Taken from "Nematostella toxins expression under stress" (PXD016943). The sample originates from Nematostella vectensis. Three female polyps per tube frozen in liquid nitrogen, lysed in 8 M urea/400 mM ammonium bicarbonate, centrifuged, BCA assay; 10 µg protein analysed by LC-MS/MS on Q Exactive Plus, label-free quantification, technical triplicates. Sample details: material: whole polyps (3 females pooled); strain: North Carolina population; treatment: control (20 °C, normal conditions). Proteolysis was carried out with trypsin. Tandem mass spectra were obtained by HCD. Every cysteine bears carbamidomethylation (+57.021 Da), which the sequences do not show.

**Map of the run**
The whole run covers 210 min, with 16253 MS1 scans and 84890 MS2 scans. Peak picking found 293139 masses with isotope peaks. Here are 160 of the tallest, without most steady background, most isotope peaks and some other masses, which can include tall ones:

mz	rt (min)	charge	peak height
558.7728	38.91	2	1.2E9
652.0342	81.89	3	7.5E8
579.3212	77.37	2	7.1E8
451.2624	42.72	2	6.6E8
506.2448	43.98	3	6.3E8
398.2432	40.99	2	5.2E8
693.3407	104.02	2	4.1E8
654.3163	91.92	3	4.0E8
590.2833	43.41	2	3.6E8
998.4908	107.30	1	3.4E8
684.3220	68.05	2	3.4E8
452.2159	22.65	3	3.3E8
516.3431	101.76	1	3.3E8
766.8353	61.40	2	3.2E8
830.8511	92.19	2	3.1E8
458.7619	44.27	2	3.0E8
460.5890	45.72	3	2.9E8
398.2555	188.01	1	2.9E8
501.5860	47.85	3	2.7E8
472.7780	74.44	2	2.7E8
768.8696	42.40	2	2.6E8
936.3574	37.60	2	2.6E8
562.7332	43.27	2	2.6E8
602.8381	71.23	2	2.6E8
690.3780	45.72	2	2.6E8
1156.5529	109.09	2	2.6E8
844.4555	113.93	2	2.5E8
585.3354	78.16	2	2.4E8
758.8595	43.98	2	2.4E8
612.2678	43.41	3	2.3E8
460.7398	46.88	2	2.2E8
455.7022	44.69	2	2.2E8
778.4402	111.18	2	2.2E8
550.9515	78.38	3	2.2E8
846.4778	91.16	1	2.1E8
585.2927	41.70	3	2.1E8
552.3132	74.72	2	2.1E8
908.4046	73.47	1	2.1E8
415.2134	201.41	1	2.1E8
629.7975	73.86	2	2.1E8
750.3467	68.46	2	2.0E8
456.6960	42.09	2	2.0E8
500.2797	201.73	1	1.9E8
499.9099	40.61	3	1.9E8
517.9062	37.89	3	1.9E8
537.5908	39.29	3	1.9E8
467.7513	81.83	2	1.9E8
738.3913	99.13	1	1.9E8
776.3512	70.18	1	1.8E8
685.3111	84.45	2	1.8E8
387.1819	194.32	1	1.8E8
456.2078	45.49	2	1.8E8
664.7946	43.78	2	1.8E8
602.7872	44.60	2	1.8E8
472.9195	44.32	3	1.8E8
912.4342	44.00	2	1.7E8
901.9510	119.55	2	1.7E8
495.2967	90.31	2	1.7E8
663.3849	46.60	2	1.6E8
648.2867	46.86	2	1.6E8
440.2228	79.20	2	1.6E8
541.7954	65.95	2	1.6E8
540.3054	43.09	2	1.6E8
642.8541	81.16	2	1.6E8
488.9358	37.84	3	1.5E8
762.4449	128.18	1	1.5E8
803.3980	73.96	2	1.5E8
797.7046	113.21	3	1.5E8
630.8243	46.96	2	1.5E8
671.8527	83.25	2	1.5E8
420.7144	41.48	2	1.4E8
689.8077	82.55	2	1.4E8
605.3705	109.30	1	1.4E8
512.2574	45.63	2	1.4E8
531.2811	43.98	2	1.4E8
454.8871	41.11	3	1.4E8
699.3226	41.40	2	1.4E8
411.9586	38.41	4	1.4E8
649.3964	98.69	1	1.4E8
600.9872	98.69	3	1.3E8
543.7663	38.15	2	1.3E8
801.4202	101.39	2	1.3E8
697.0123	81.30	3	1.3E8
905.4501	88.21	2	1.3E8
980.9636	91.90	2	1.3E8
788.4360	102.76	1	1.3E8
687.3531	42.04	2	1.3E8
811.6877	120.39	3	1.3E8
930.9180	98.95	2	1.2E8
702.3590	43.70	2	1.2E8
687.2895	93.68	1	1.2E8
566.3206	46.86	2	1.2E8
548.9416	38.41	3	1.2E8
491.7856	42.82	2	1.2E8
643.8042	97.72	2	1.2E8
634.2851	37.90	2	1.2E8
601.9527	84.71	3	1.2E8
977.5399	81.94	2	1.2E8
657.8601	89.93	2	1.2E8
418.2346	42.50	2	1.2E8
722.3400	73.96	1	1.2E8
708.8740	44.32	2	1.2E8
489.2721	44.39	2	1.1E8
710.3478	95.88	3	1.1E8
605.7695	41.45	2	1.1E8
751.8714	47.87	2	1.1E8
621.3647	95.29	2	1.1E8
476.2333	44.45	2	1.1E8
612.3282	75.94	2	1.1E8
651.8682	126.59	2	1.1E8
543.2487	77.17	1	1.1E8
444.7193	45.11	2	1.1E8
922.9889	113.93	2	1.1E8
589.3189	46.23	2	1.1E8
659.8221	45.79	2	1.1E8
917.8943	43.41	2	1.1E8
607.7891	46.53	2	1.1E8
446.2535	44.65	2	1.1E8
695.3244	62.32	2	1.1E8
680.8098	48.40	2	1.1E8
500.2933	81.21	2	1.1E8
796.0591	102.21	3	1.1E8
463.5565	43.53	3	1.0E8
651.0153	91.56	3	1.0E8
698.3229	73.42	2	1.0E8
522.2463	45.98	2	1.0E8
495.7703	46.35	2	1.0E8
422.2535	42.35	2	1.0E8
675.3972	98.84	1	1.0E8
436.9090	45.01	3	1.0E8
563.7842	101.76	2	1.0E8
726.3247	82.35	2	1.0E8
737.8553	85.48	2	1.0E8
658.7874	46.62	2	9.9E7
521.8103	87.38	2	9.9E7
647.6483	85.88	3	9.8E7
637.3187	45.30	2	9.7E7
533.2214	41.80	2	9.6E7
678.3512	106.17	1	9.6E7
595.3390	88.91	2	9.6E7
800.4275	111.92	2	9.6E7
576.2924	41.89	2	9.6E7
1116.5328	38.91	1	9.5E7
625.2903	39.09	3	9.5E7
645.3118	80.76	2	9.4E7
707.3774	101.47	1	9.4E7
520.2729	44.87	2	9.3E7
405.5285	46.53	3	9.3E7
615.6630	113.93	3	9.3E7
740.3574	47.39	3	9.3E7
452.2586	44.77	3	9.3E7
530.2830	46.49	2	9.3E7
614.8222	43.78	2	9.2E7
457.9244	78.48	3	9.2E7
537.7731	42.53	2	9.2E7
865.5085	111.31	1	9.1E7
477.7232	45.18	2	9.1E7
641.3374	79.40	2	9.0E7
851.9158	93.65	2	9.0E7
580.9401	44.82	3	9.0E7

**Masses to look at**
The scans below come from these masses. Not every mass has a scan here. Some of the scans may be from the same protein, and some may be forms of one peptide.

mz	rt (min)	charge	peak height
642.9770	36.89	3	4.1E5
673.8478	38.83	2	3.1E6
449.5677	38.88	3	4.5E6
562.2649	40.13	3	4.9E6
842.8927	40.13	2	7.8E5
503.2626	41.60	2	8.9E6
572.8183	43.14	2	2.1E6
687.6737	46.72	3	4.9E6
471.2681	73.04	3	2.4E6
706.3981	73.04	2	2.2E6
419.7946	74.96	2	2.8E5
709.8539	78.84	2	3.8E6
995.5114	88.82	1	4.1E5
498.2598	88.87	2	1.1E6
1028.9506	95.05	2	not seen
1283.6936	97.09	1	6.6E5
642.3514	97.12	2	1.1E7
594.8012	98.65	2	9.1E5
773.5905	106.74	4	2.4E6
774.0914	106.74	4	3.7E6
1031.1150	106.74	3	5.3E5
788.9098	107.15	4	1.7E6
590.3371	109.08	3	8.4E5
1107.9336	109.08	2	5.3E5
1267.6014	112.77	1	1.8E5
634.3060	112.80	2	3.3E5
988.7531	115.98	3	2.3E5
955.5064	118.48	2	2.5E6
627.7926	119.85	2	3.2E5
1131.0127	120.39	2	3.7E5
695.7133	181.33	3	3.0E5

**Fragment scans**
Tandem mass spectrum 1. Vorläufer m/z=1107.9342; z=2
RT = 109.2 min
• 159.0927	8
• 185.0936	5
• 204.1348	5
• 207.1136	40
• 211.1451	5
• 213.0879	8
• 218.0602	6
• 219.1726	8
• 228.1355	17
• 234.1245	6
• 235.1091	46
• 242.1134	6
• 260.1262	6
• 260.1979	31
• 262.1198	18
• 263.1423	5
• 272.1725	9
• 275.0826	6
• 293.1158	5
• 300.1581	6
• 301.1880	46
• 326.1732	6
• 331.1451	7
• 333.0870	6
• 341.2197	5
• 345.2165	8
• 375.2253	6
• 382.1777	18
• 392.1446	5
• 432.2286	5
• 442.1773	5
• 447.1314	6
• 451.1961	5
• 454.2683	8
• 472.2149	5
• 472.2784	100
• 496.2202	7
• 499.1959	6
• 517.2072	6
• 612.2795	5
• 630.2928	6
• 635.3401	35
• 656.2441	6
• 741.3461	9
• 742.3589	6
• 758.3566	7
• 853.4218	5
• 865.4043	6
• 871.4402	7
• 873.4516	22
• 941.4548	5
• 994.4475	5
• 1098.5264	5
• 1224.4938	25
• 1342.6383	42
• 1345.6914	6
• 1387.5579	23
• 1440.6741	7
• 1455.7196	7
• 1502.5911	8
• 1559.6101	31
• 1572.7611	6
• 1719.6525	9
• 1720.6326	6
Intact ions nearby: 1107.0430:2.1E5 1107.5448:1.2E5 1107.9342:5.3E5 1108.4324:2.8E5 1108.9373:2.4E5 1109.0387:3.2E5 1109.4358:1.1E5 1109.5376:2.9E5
Suggested sequence: SFFNCGDYDDEDDYPDLK
Chance of being right: 0.99
Source protein: EF-hand domain-containing protein (NEMVEDRAFT_v1g98111, A7RYV6)
Peak assignments:
260.1979: y(2)
375.2253: y(3)
472.2784: y(4)
635.3401: y(5)
865.4043: y(7)
994.4475: y(8)
1224.4938: y(10)
1387.5579: y(11)
1502.5911: y(12)
1559.6101: y(13)
1719.6525: y(14)
235.1091: b(2)
382.1777: b(3)
496.2202: b(4)
454.2683: y(4)-H2O
207.1136: a(2)
185.0936: internal-PD-CO
213.0879: internal-PD
218.0602: internal-CG
234.1245: internal-FN-CO
262.1198: internal-FN
275.0826: internal-NC
326.1732: internal-PDL
333.0870: internal-CGD
447.1314: internal-NCGD

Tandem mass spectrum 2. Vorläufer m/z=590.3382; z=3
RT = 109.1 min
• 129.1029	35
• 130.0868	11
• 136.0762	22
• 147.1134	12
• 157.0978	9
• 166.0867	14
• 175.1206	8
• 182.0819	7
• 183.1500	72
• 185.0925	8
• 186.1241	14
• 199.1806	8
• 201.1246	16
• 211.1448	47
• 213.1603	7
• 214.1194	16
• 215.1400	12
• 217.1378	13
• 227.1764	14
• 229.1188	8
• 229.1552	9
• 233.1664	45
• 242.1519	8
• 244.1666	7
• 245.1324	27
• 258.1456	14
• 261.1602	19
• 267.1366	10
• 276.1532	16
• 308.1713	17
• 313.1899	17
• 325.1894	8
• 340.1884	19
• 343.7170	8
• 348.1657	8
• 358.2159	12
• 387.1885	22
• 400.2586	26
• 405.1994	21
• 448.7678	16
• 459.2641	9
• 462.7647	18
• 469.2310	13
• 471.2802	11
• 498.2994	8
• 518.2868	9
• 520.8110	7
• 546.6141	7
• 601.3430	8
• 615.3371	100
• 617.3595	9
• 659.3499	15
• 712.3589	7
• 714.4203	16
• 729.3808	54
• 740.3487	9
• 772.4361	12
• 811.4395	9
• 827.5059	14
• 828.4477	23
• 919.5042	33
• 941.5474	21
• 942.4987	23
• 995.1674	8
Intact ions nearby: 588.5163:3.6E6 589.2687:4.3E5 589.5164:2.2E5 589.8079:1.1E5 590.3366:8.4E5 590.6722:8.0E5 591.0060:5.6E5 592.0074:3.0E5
Suggested sequence: PLFKDLLNVNPIEEK
Chance of being right: 0.99
Source protein: 40S ribosomal protein S27 (NEMVEDRAFT_v1g234893, A7S494)
Peak assignments:
147.1134: y(1)
276.1532: y(2)
405.1994: y(3)
518.2868: y(4)
615.3371: y(5)
308.1713: y(5)^2+
729.3808: y(6)
828.4477: y(7)
942.4987: y(8)
211.1448: b(2)
358.2159: b(3)
601.3430: b(5)
714.4203: b(6)
827.5059: b(7)
941.5474: b(8)
471.2802: b(8)^2+
520.8110: b(9)^2+
129.1029: y(1)-H2O
130.0868: y(1)-NH3
258.1456: y(2)-H2O
387.1885: y(3)-H2O
712.3589: y(6)-NH3
462.7647: b(8)-NH3^2+
617.3595: b(11)-H2O^2+
183.1500: a(2)
186.1241: internal-NV-CO
199.1806: internal-LL-CO
201.1246: internal-DL-CO
214.1194: internal-NV
227.1764: internal-LL
229.1188: internal-DL
233.1664: internal-LF-CO
261.1602: internal-LF
325.1894: internal-NPI
340.1884: internal-PIE
469.2310: internal-PIEE

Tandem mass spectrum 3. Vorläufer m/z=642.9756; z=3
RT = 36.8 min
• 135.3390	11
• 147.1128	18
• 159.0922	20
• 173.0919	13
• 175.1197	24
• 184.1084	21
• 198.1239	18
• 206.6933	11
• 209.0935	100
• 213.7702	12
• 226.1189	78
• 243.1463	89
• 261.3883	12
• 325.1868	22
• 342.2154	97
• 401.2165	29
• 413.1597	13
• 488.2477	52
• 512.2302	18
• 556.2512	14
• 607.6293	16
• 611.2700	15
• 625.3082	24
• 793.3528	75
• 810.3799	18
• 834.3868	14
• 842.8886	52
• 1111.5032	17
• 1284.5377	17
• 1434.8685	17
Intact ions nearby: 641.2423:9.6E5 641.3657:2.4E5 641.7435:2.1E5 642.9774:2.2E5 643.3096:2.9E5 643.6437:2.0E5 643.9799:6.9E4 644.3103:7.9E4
Suggested sequence: NKVTASSQWDANHSPER
Chance of being right: 0.99
Source protein: F5/8 type C domain-containing protein (NEMVEDRAFT_v1g239698, A7RP38)
Peak assignments:
175.1197: y(1)
401.2165: y(3)
488.2477: y(4)
625.3082: y(5)
1111.5032: y(9)
556.2512: y(9)^2+
793.3528: y(14)^2+
842.8886: y(15)^2+
243.1463: b(2)
342.2154: b(3)
611.2700: y(10)-H2O^2+
226.1189: b(2)-NH3
325.1868: b(3)-NH3
173.0919: internal-TA
159.0922: Imm-W

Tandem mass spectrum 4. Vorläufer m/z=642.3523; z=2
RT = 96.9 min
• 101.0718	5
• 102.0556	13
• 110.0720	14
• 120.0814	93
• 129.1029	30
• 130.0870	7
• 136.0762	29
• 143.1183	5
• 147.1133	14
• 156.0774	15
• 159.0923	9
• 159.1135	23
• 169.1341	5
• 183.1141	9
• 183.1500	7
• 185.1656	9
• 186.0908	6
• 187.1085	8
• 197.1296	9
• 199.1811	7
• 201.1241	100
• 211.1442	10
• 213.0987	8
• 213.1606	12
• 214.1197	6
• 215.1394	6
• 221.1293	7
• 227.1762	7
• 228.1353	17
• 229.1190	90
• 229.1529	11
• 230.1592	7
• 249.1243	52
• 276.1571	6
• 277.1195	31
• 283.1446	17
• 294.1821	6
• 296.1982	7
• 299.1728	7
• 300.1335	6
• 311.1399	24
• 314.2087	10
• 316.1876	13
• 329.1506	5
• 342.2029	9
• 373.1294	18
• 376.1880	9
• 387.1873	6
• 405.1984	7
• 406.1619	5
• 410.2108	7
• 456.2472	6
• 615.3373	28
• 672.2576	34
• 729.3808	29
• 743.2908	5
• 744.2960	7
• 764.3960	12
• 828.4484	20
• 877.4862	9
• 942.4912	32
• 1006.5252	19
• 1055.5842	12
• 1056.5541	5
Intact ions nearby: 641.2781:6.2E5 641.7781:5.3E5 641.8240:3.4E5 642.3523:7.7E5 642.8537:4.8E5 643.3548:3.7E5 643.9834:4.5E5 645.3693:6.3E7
Relative to scan 2, this peptide measures about 485.30 Da lighter. Recurring here: scan 2's y(1), y(2), y(3), y(5), y(6), y(7) and y(8). Shifted by that mass: scan 2's b(6) to 229.1190 (b(2) here), b(7) to 342.2029 (b(3) here), b(8) to 456.2472 (b(4) here).
Suggested sequence: DLLNVNPIEEK
Chance of being right: 0.99
Source protein: 40S ribosomal protein S27 (NEMVEDRAFT_v1g234893, A7S494)
Peak assignments:
147.1133: y(1)
276.1571: y(2)
405.1984: y(3)
615.3373: y(5)
729.3808: y(6)
828.4484: y(7)
942.4912: y(8)
1055.5842: y(9)
229.1190: b(2)
342.2029: b(3)
456.2472: b(4)
129.1029: y(1)-H2O
130.0870: y(1)-NH3
387.1873: y(3)-H2O
201.1241: a(2)
314.2087: a(3)
102.0556: Imm-E

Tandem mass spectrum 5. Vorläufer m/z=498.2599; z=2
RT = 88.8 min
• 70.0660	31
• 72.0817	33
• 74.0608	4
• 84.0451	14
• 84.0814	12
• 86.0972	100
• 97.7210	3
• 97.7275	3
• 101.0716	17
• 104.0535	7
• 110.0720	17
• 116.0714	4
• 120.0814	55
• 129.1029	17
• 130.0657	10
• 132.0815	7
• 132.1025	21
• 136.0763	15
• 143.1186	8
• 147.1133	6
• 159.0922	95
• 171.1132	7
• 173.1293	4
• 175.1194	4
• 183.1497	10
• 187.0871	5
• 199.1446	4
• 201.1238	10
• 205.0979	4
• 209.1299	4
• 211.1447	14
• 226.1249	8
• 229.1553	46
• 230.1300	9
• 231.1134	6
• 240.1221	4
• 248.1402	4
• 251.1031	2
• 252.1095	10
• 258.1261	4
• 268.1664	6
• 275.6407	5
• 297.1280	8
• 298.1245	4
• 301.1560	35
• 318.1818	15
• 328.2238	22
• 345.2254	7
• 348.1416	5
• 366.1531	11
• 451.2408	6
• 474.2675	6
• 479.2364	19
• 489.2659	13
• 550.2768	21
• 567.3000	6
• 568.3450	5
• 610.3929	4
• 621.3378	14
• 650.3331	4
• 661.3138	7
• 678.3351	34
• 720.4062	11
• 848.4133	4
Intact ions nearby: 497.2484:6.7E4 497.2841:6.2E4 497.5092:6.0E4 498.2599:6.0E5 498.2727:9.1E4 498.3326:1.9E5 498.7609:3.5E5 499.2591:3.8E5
Suggested sequence: HNNIAQWL
Chance of being right: 0.98
Source protein: F5/8 type C domain-containing protein (NEMVEDRAFT_v1g239698, A7RP38)
Peak assignments:
132.1025: y(1)
318.1818: y(2)
252.1095: b(2)
366.1531: b(3)
479.2364: b(4)
240.1221: b(4)^2+
550.2768: b(5)
275.6407: b(5)^2+
678.3351: b(6)
348.1416: b(3)-H2O
451.2408: a(4)
84.0451: Imm-Q-NH3
86.0972: Imm-L/I
101.0716: Imm-Q
110.0720: Imm-H
159.0922: Imm-W

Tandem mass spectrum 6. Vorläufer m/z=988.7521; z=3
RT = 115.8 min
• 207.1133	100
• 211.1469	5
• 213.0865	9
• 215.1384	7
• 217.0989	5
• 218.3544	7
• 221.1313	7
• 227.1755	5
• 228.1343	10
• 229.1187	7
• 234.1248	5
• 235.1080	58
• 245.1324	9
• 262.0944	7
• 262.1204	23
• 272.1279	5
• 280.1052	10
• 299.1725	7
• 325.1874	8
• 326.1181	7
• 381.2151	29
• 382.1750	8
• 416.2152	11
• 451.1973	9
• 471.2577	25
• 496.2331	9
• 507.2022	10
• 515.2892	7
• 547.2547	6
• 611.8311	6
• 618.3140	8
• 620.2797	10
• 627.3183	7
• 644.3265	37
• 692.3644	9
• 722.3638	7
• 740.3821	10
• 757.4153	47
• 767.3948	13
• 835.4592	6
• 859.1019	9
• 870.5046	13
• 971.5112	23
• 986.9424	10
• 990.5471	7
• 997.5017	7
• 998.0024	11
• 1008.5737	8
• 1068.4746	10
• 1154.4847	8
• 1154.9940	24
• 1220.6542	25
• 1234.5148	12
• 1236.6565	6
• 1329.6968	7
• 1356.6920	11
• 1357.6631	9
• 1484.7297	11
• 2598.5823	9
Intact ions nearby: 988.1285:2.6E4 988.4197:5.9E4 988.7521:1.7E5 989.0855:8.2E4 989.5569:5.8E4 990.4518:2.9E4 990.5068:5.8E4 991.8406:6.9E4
Suggested sequence: SFFNCGDYDDEDDYPDLKGTLDAYK isolated at M+1
Chance of being right: 0.85
Next best: anything else [0.15]
Source protein: EF-hand domain-containing protein (NEMVEDRAFT_v1g98111, A7RYV6)
Peak assignments:
381.2151: y(3)
496.2331: y(4)
767.3948: y(7)
1008.5737: y(9)
1220.6542: y(11)
692.3644: y(12)^2+
986.9424: y(17)^2+
1068.4746: y(18)^2+
1154.4847: y(20)^2+
235.1080: b(2)
382.1750: b(3)
1234.5148: b(21)^2+
990.5471: y(9)-H2O
217.0989: b(2)-H2O
207.1133: a(2)
1154.9940: y(20)^2+ M+1

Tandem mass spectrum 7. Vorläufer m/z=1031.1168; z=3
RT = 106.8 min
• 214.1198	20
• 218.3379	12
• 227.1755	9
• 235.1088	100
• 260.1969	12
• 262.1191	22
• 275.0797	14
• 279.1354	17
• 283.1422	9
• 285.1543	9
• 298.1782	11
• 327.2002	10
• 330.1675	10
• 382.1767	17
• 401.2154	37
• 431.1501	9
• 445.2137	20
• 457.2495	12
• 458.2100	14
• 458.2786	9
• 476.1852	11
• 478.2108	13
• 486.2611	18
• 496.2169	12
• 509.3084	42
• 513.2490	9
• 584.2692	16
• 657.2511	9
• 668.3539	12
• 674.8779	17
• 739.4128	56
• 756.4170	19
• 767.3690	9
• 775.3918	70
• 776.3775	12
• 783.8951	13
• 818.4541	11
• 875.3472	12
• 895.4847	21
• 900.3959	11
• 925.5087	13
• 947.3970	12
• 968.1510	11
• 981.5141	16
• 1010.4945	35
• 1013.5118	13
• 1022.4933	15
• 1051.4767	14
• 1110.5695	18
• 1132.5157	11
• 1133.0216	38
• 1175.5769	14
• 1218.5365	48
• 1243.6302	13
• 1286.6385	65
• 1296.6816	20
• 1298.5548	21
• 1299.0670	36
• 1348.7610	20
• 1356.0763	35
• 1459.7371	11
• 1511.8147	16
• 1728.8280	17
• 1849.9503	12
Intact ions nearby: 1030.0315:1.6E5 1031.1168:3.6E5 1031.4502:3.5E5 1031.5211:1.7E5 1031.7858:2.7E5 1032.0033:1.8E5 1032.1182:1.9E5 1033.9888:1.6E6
Against scan 1, this peptide measures about 876.47 Da heavier. Shared peaks include that scan's b(2), b(3) and b(4). Shifted by that mass: scan 1's y(4) to 1348.7610 (y(12) here), y(5) to 1511.8147 (y(13) here).
Suggested sequence: SFFNCGDYDDEDDYPDLKGTLDAYKK
Chance of being right: 0.90
Source protein: EF-hand domain-containing protein (NEMVEDRAFT_v1g98111, A7RYV6)
Peak assignments:
509.3084: y(4)
895.4847: y(8)
1348.7610: y(12)
674.8779: y(12)^2+
1511.8147: y(13)
756.4170: y(13)^2+
1132.5157: y(19)^2+
1218.5365: y(21)^2+
1298.5548: y(22)^2+
235.1088: b(2)
382.1767: b(3)
496.2169: b(4)
478.2108: b(4)-H2O
330.1675: internal-TLD
1299.0670: y(22)^2+ M+1

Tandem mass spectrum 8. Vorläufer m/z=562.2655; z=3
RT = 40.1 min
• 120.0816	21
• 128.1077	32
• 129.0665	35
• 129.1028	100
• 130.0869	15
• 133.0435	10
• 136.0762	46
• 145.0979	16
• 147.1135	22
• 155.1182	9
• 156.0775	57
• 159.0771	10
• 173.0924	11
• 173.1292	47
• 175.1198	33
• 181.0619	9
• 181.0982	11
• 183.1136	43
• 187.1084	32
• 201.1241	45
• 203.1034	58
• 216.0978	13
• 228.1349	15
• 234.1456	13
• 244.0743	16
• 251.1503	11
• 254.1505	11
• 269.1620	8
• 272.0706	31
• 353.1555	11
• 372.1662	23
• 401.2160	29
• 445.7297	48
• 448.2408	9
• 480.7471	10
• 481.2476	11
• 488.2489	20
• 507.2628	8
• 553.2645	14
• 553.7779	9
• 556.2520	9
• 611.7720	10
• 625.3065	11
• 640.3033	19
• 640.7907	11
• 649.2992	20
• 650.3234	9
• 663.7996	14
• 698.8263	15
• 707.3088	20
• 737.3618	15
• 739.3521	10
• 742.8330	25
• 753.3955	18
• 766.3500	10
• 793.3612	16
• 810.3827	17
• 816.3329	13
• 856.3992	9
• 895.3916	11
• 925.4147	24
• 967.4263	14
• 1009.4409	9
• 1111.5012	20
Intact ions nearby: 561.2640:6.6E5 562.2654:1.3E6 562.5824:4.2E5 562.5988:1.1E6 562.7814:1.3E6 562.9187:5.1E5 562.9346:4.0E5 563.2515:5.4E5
Relative to scan 3, the neutral mass is about 242.13 Da lighter. Shared peaks include scan 3's y(1), y(3), y(4), y(5), y(9), y(9)^2+ and y(14)^2+.
Suggested sequence: VTASSQWDANHSPER
Chance of being right: 0.99
Source protein: F5/8 type C domain-containing protein (NEMVEDRAFT_v1g239698, A7RP38)
Peak assignments:
175.1198: y(1)
401.2160: y(3)
488.2489: y(4)
625.3065: y(5)
739.3521: y(6)
810.3827: y(7)
925.4147: y(8)
1111.5012: y(9)
556.2520: y(9)^2+
663.7996: y(11)^2+
707.3088: y(12)^2+
742.8330: y(13)^2+
793.3612: y(14)^2+
201.1241: b(2)
611.7720: y(10)-NH3^2+
183.1136: b(2)-H2O
254.1505: b(3)-H2O
173.1292: a(2)

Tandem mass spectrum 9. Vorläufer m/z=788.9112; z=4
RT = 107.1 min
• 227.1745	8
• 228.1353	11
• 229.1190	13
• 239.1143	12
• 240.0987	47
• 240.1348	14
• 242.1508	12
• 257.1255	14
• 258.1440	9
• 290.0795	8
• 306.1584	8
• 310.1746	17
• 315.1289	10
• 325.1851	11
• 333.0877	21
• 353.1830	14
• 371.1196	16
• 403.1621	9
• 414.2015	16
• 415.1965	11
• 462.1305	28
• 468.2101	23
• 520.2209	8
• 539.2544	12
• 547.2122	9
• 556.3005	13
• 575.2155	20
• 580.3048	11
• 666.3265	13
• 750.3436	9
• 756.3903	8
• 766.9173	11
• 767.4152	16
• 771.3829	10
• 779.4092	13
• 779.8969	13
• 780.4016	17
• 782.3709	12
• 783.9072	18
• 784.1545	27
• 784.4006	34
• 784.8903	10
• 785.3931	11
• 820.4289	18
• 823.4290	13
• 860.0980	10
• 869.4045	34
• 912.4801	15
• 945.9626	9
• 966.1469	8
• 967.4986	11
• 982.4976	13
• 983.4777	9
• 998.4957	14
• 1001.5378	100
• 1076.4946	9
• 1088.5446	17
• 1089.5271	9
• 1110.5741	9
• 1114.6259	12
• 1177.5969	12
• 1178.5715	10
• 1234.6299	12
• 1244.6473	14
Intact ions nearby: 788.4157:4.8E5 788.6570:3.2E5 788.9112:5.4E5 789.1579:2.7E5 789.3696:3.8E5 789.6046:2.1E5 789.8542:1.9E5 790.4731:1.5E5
Suggested sequence: QQLDAQLSENTVVKEELDKISSDGNVYK isolated at M+2
Chance of being right: 0.85
Next best: anything else [0.15]
Source protein: Prefoldin subunit 6 (NEMVEDRAFT_v1g248362, A7T0K8)
Peak assignments:
310.1746: y(2)
580.3048: y(5)
782.3709: y(7)
869.4045: y(8)
982.4976: y(9)
1110.5741: y(10)
912.4801: y(16)^2+
756.3903: y(20)^3+
1177.5969: y(21)^2+
785.3931: y(21)^3+
257.1255: b(2)
239.1143: b(2)-H2O
240.0987: b(2)-NH3
353.1830: b(3)-NH3
468.2101: b(4)-NH3
539.2544: b(5)-NH3
666.3265: b(6)-H2O
779.4092: b(7)-H2O
780.4016: b(7)-NH3
783.9072: prec-H2O^4+
784.1545: prec-NH3^4+
315.1289: internal-DAQ
784.4006: prec-NH3^4+ M+1

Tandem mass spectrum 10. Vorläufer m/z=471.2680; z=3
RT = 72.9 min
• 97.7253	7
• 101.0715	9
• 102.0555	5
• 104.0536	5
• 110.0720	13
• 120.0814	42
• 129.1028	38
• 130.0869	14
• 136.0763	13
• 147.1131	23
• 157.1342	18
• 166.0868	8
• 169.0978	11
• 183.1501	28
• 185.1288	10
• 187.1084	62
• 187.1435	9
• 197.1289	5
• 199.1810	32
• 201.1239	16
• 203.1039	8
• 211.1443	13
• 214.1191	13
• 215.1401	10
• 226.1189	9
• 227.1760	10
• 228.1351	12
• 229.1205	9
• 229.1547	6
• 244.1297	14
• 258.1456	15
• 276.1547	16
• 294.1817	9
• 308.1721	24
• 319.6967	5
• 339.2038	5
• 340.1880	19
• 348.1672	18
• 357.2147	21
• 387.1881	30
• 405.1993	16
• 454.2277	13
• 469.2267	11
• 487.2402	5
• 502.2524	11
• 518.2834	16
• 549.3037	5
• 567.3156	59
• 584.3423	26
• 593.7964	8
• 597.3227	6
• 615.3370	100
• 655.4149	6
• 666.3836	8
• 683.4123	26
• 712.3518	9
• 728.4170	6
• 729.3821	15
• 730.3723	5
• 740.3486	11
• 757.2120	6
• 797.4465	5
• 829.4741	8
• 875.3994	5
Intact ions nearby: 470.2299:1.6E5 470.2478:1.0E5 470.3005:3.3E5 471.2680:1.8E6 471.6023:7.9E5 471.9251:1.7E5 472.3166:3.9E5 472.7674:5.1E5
Against scan 4, the neutral mass is about 128.09 Da heavier. Recurring here: that scan's y(1), y(2), y(3), y(5) and y(6). Moved by the same mass: that scan's b(2) to 357.2147 (b(3) here), b(4) to 584.3423 (b(5) here).
Suggested sequence: KDLLNVNPIEEK
Chance of being right: 0.99
Source protein: 40S ribosomal protein S27 (NEMVEDRAFT_v1g234893, A7S494)
Peak assignments:
147.1131: y(1)
276.1547: y(2)
405.1993: y(3)
203.1039: y(3)^2+
518.2834: y(4)
615.3370: y(5)
308.1721: y(5)^2+
729.3821: y(6)
244.1297: b(2)
357.2147: b(3)
584.3423: b(5)
683.4123: b(6)
797.4465: b(7)
129.1028: y(1)-H2O
130.0869: y(1)-NH3
258.1456: y(2)-H2O
387.1881: y(3)-H2O
597.3227: y(5)-H2O
712.3518: y(6)-NH3
226.1189: b(2)-H2O
339.2038: b(3)-H2O
340.1880: b(3)-NH3
567.3156: b(5)-NH3
666.3836: b(6)-NH3
655.4149: a(6)
183.1501: internal-PI-CO
199.1810: internal-LL-CO
201.1239: internal-DL-CO
211.1443: internal-PI
214.1191: internal-NV
227.1760: internal-LL
228.1351: internal-LN
229.1205: internal-DL
454.2277: internal-NPIE
102.0555: Imm-E

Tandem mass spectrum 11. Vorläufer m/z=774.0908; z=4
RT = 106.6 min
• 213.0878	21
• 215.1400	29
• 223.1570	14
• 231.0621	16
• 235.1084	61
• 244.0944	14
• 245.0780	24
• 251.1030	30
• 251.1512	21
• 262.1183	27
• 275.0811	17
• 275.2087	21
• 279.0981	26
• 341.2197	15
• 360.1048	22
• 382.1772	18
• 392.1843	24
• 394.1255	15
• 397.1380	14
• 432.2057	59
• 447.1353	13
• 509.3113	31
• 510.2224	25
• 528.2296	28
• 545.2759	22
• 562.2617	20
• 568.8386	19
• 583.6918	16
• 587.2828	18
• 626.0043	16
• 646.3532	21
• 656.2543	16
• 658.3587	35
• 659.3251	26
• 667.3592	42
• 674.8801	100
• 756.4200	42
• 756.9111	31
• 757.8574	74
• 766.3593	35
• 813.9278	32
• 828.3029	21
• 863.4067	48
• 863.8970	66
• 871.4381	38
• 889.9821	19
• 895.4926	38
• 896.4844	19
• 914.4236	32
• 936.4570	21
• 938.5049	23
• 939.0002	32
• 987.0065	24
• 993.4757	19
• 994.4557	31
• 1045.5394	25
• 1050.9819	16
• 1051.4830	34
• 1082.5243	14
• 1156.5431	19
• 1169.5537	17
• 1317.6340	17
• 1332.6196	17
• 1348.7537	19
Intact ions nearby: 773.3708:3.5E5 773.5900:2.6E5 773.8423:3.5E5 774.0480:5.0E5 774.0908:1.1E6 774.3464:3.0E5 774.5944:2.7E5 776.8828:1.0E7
Suggested sequence: SFFNCGDYDDEDDYPDLKGTLDAYKK isolated at M+2
Chance of being right: 0.99
Source protein: EF-hand domain-containing protein (NEMVEDRAFT_v1g98111, A7RYV6)
Peak assignments:
275.2087: y(2)
509.3113: y(4)
895.4926: y(8)
568.8386: y(10)^2+
1348.7537: y(12)
674.8801: y(12)^2+
756.4200: y(13)^2+
813.9278: y(14)^2+
871.4381: y(15)^2+
993.4757: y(17)^2+
1050.9819: y(18)^2+
235.1084: b(2)
382.1772: b(3)
656.2543: b(5)
828.3029: b(7)
360.1048: internal-DDE
394.1255: internal-DYD
1051.4830: y(18)^2+ M+1

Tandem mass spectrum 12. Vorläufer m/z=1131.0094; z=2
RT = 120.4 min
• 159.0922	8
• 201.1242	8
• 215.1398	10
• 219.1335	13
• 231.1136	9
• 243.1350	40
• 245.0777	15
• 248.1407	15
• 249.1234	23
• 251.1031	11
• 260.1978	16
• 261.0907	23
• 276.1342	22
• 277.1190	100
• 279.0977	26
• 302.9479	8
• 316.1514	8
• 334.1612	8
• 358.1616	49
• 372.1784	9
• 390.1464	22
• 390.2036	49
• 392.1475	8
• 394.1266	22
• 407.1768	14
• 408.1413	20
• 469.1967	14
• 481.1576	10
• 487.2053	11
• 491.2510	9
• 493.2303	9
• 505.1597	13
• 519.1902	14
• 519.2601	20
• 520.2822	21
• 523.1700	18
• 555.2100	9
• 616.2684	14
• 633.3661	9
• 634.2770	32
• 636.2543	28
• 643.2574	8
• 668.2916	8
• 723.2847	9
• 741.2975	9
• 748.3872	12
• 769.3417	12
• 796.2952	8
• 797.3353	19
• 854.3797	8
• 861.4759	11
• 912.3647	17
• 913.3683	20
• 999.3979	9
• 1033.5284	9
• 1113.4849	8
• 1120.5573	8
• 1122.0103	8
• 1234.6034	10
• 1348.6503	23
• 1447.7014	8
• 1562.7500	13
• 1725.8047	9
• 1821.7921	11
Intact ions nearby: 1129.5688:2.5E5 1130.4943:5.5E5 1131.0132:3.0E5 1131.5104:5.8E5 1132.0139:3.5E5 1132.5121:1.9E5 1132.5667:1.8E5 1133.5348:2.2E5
Suggested sequence: QFMEYDVNNSGDIDIMELK
Chance of being right: 0.90
Source protein: EF-hand domain-containing protein (NEMVEDRAFT_v1g98111, A7RYV6)
Peak assignments:
260.1978: y(2)
520.2822: y(4)
633.3661: y(5)
748.3872: y(6)
861.4759: y(7)
1033.5284: y(9)
1120.5573: y(10)
1234.6034: y(11)
1348.6503: y(12)
1447.7014: y(13)
1562.7500: y(14)
1725.8047: y(15)
276.1342: b(2)
407.1768: b(3)
913.3683: b(7)
390.1464: b(3)-NH3
519.1902: b(4)-NH3
796.2952: b(6)-H2O
248.1407: a(2)
1122.0103: prec-H2O^2+
408.1413: internal-EYD

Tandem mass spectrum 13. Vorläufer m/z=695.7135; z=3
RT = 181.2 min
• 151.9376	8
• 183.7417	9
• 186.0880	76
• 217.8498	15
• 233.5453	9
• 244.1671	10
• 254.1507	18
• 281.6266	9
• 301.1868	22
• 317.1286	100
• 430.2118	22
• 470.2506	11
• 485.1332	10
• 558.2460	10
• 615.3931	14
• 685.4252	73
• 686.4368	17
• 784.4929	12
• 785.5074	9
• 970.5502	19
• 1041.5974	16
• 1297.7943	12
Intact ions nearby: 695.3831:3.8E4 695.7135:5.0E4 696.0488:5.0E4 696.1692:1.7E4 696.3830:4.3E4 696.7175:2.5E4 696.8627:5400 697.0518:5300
Suggested sequence: unidentified

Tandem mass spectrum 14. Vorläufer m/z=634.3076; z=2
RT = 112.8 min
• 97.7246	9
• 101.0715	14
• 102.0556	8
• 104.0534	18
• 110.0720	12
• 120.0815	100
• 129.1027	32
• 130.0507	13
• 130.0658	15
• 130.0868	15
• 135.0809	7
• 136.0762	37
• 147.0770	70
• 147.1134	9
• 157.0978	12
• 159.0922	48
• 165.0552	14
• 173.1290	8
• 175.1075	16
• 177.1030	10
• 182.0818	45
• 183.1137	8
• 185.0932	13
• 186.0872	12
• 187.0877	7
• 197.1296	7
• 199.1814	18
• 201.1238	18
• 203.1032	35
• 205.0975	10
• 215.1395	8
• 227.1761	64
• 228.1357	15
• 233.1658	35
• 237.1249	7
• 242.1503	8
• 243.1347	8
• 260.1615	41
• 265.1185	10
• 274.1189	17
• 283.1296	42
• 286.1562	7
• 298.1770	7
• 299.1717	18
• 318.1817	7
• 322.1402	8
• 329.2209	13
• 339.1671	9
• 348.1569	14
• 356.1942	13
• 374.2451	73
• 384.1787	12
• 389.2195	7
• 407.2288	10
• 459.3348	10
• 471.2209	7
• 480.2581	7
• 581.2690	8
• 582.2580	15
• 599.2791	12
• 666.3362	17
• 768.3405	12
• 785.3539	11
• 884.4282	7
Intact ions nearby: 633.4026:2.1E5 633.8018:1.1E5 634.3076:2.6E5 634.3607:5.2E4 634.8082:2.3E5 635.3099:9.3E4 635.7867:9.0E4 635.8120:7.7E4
Suggested sequence: QDLNQWVTTY
Chance of being right: 0.99
Source protein: F5/8 type C domain-containing protein (NEMVEDRAFT_v1g239698, A7RP38)
Peak assignments:
182.0818: y(1)
283.1296: y(2)
384.1787: y(3)
471.2209: b(4)
599.2791: b(5)
785.3539: b(6)
884.4282: b(7)
265.1185: y(2)-H2O
339.1671: b(3)-H2O
581.2690: b(5)-H2O
582.2580: b(5)-NH3
768.3405: b(6)-NH3
101.0715: a(1)
356.1942: internal-LNQ
136.0762: Imm-Y
159.0922: Imm-W

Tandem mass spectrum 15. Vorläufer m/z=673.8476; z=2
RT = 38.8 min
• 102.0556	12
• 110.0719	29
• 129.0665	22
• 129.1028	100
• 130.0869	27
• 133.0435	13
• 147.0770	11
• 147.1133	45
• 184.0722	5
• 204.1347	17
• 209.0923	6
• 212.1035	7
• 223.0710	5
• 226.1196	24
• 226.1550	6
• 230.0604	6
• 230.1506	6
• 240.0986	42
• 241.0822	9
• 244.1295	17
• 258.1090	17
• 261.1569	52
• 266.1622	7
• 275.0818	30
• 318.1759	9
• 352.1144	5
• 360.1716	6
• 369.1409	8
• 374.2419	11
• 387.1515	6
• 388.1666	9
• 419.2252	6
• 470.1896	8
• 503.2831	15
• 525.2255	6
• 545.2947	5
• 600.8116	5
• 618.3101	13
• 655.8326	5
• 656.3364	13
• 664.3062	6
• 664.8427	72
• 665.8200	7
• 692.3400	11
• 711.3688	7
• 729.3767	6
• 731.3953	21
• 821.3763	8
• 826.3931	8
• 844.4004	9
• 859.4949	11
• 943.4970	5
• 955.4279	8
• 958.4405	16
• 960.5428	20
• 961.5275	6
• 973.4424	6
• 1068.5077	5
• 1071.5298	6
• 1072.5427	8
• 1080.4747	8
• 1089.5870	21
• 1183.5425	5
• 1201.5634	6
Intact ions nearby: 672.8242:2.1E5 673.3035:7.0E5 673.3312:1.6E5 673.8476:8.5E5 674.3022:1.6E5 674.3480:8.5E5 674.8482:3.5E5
Suggested sequence: EQETKLDEINK
Chance of being right: 0.99
Source protein: EF-hand domain-containing protein (NEMVEDRAFT_v1g98111, A7RYV6)
Peak assignments:
147.1133: y(1)
261.1569: y(2)
374.2419: y(3)
503.2831: y(4)
618.3101: y(5)
731.3953: y(6)
859.4949: y(7)
960.5428: y(8)
1089.5870: y(9)
545.2947: y(9)^2+
258.1090: b(2)
387.1515: b(3)
729.3767: b(6)
844.4004: b(7)
973.4424: b(8)
129.1028: y(1)-H2O
130.0869: y(1)-NH3
244.1295: y(2)-NH3
1072.5427: y(9)-NH3
600.8116: y(10)-NH3^2+
240.0986: b(2)-H2O
241.0822: b(2)-NH3
369.1409: b(3)-H2O
470.1896: b(4)-H2O
711.3688: b(6)-H2O
826.3931: b(7)-H2O
955.4279: b(8)-H2O
1183.5425: b(10)-NH3
102.0556: a(1)
664.8427: prec-H2O^2+
230.1506: internal-TK
Probably co-isolated: CNIHESWTNGK (2+), giving y(2) 204.1347, b(2) 275.0818, y(3) 318.1759, b(3) 388.1666, y(4) 419.2252, b(4) 525.2255, y(6) 692.3400, y(7) 821.3763, y(8) 958.4405, y(9) 1071.5298

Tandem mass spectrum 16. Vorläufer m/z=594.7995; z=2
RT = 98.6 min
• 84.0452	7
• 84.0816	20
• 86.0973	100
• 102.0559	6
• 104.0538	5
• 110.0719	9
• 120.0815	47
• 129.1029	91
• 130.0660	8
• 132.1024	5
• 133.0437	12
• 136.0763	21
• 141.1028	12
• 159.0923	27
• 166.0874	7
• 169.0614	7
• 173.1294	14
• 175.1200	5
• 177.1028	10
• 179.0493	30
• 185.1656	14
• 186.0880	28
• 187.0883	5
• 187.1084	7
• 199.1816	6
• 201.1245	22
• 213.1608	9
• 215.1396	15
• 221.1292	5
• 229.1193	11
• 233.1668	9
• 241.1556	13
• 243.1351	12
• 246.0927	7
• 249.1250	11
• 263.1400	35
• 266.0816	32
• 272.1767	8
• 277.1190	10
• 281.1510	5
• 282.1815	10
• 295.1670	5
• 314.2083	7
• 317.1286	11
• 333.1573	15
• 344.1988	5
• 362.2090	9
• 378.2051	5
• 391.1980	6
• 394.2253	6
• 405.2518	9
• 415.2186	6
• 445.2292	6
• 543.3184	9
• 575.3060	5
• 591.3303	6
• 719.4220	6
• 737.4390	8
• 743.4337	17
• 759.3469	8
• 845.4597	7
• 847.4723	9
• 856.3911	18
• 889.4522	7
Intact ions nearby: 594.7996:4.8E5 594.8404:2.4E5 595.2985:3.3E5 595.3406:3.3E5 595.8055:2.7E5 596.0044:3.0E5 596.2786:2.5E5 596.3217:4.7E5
Suggested sequence: GFKPPPLWSC
Chance of being right: 0.75
Next best: anything else [0.25]
Source protein: F5/8 type C domain-containing protein (NEMVEDRAFT_v1g239698, A7RP38), if the peptide is right
Peak assignments:
179.0493: y(1)
266.0816: y(2)
759.3469: y(6)
737.4390: b(7)
187.0883: b(2)-H2O
719.4220: b(7)-H2O
177.1028: a(2)
405.2518: internal-PPPL
591.3303: internal-PPPLW
84.0816: Imm-K-NH3
86.0973: Imm-L/I
120.0815: Imm-F
133.0437: Imm-C(cam)
159.0923: Imm-W

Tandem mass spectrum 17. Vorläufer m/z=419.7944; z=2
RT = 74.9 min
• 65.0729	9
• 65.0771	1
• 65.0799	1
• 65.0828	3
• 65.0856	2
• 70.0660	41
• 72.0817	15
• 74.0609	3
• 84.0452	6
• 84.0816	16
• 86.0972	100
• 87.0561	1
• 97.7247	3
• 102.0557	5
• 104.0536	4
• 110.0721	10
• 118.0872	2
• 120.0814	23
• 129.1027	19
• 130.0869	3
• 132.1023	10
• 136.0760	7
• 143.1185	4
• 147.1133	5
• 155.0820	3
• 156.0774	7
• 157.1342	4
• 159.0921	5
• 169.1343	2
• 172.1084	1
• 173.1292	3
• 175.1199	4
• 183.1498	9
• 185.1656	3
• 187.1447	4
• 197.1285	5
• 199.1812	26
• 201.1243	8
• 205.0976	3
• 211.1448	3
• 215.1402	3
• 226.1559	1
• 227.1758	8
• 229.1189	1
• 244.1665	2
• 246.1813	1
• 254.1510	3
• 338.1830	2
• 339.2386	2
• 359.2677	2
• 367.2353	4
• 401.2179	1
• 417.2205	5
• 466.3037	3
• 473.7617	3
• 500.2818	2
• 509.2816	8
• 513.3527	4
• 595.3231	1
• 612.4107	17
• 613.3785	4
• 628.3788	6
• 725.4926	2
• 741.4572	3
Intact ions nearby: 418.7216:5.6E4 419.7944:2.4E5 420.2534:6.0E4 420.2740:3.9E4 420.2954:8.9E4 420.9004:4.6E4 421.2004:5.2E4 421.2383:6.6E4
Suggested sequence: LIGPVLVK
Chance of being right: 0.95
Source protein: Prefoldin subunit 6 (NEMVEDRAFT_v1g248362, A7T0K8)
Peak assignments:
147.1133: y(1)
246.1813: y(2)
359.2677: y(3)
612.4107: y(6)
725.4926: y(7)
227.1758: b(2)
129.1027: y(1)-H2O
130.0869: y(1)-NH3
199.1812: a(2)
155.0820: internal-GP
169.1343: internal-PV-CO
197.1285: internal-PV
254.1510: internal-GPV
367.2353: internal-IGPV
70.0660: Imm-P
72.0817: Imm-V
84.0816: Imm-K-NH3
86.0972: Imm-L/I

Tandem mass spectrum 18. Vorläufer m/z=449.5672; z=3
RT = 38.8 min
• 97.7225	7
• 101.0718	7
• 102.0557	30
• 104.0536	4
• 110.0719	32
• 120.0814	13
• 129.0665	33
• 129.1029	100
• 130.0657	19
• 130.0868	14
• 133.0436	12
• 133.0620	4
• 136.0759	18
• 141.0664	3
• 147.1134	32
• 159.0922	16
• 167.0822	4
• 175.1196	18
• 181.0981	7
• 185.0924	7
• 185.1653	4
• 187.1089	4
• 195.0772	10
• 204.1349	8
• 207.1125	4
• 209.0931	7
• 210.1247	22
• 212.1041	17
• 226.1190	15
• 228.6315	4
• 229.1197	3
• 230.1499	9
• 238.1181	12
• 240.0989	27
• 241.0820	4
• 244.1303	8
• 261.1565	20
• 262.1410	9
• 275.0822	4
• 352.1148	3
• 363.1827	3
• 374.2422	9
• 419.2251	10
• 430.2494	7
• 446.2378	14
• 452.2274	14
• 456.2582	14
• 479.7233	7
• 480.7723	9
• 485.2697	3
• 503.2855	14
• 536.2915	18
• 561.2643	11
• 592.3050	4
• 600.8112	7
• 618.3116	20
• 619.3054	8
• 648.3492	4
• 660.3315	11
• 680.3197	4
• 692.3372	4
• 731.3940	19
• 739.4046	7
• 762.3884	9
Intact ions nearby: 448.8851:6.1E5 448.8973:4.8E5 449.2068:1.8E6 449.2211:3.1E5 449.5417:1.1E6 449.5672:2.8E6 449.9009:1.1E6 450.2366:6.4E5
Same neutral mass as scan 15, in a different charge state and at about the same time. Recurring here: that scan's y(1), y(2), y(3), y(4), y(5) and y(6).
Suggested sequence: EQETKLDEINK
Chance of being right: 0.99
Source protein: EF-hand domain-containing protein (NEMVEDRAFT_v1g98111, A7RYV6)
Peak assignments:
147.1134: y(1)
261.1565: y(2)
374.2422: y(3)
503.2855: y(4)
618.3116: y(5)
731.3940: y(6)
430.2494: y(7)^2+
480.7723: y(8)^2+
129.1029: y(1)-H2O
130.0868: y(1)-NH3
244.1303: y(2)-NH3
485.2697: y(4)-H2O
536.2915: y(9)-H2O^2+
600.8112: y(10)-NH3^2+
240.0989: b(2)-H2O
241.0820: b(2)-NH3
102.0557: a(1)
101.0718: Imm-Q

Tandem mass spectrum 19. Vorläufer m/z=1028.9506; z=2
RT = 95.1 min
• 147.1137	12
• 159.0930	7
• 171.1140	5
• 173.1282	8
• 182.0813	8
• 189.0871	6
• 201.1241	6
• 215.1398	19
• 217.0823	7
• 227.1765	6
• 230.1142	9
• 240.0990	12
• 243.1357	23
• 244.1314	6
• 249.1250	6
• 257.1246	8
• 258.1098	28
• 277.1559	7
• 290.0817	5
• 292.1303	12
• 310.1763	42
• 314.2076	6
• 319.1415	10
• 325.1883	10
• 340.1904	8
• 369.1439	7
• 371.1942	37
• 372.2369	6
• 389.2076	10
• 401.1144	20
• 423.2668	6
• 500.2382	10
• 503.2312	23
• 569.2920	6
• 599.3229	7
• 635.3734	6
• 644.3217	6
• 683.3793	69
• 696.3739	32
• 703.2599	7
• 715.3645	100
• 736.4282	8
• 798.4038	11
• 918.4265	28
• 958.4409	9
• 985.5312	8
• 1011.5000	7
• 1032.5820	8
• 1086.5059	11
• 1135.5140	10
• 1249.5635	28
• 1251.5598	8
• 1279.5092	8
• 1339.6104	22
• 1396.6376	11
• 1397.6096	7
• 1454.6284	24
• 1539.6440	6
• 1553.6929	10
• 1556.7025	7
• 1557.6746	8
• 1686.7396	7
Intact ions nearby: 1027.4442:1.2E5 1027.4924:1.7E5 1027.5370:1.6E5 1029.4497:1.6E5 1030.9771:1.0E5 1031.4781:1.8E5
Suggested sequence: no reliable match

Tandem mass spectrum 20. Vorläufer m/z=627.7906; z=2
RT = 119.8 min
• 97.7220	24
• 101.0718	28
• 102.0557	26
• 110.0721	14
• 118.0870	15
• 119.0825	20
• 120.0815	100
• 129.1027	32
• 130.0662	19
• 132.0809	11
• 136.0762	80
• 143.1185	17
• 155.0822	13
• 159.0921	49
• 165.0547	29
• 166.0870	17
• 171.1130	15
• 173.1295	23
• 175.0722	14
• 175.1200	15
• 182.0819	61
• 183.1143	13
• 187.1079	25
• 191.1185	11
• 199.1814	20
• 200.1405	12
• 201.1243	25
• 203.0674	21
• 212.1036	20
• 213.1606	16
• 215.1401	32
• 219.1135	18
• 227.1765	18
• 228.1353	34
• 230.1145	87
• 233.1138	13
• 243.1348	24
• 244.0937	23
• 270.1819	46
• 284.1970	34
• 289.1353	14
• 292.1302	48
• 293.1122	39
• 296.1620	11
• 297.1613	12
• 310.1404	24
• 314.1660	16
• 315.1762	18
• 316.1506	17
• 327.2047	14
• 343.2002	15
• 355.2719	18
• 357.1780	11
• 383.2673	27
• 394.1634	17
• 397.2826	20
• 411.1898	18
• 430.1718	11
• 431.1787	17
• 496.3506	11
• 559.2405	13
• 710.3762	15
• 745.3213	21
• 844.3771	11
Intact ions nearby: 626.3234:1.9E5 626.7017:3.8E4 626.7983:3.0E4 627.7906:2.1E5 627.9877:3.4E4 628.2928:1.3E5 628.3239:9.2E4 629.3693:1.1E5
Suggested sequence: SDLDQWVTQY
Chance of being right: 0.99
Source protein: F5/8 type C domain-containing protein (NEMVEDRAFT_v1g239698, A7RP38)
Peak assignments:
182.0819: y(1)
310.1404: y(2)
411.1898: y(3)
203.0674: b(2)
316.1506: b(3)
431.1787: b(4)
559.2405: b(5)
745.3213: b(6)
844.3771: b(7)
292.1302: y(2)-H2O
293.1122: y(2)-NH3
394.1634: y(3)-NH3
175.0722: a(2)
357.1780: internal-LDQ
430.1718: internal-DQW
101.0718: Imm-Q
136.0762: Imm-Y
159.0921: Imm-W

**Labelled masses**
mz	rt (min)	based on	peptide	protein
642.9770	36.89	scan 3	NKVTASSQWDANHSPER	F5/8 type C domain-containing protein (A7RP38)
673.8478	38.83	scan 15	EQETKLDEINK	EF-hand domain-containing protein (A7RYV6)
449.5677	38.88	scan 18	EQETKLDEINK	EF-hand domain-containing protein (A7RYV6)
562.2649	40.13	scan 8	VTASSQWDANHSPER	F5/8 type C domain-containing protein (A7RP38)
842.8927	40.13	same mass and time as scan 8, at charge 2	VTASSQWDANHSPER	F5/8 type C domain-containing protein (A7RP38)
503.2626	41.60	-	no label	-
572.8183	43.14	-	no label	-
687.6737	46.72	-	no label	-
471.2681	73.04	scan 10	KDLLNVNPIEEK	40S ribosomal protein S27 (A7S494)
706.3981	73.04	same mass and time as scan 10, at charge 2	KDLLNVNPIEEK	40S ribosomal protein S27 (A7S494)
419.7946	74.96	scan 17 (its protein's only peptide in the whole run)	LIGPVLVK	Prefoldin subunit 6 (A7T0K8) (rests on one peptide)
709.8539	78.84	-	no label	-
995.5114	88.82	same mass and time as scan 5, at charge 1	HNNIAQWL	F5/8 type C domain-containing protein (A7RP38)
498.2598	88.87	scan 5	HNNIAQWL	F5/8 type C domain-containing protein (A7RP38)
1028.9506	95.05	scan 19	no label	-
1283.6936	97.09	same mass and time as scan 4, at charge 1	DLLNVNPIEEK	40S ribosomal protein S27 (A7S494)
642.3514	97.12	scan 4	DLLNVNPIEEK	40S ribosomal protein S27 (A7S494)
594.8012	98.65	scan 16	GFKPPPLWSC (uncertain)	F5/8 type C domain-containing protein (A7RP38), if the peptide is right
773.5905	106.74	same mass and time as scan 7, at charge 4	SFFNCGDYDDEDDYPDLKGTLDAYKK	EF-hand domain-containing protein (A7RYV6)
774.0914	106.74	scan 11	SFFNCGDYDDEDDYPDLKGTLDAYKK isolated at M+2	EF-hand domain-containing protein (A7RYV6)
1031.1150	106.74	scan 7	SFFNCGDYDDEDDYPDLKGTLDAYKK	EF-hand domain-containing protein (A7RYV6)
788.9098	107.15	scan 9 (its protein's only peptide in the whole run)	QQLDAQLSENTVVKEELDKISSDGNVYK isolated at M+2	Prefoldin subunit 6 (A7T0K8) (rests on one peptide)
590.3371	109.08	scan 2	PLFKDLLNVNPIEEK	40S ribosomal protein S27 (A7S494)
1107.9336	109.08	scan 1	SFFNCGDYDDEDDYPDLK	EF-hand domain-containing protein (A7RYV6)
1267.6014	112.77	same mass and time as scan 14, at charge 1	QDLNQWVTTY	F5/8 type C domain-containing protein (A7RP38)
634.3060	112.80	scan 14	QDLNQWVTTY	F5/8 type C domain-containing protein (A7RP38)
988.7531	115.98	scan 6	SFFNCGDYDDEDDYPDLKGTLDAYK isolated at M+1	EF-hand domain-containing protein (A7RYV6)
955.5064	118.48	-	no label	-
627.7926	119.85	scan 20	SDLDQWVTQY	F5/8 type C domain-containing protein (A7RP38)
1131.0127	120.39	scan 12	QFMEYDVNNSGDIDIMELK	EF-hand domain-containing protein (A7RYV6)
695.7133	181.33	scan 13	no label	-

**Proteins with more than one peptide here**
- Scans 1, 6, 7, 11, 12, 15 and 18: 5 peptides of EF-hand domain-containing protein (NEMVEDRAFT_v1g98111, A7RYV6). These scans cover residues 11-66 of its 115 residues.
- Scans 2, 4 and 10: 3 peptides of 40S ribosomal protein S27 (NEMVEDRAFT_v1g234893, A7S494). These scans cover residues 2-16 of its 84 residues.
- Scans 3, 5, 8, 14 and 20: 5 peptides of F5/8 type C domain-containing protein (NEMVEDRAFT_v1g239698, A7RP38). These scans cover residues 146-160, 179-186, 205-214, 364-373 and 452-468 of its 762 residues. Scan 16 may belong here too.
- Scans 9 and 17: 2 peptides of Prefoldin subunit 6 (NEMVEDRAFT_v1g248362, A7T0K8). These scans cover residues 34-69 of its 129 residues.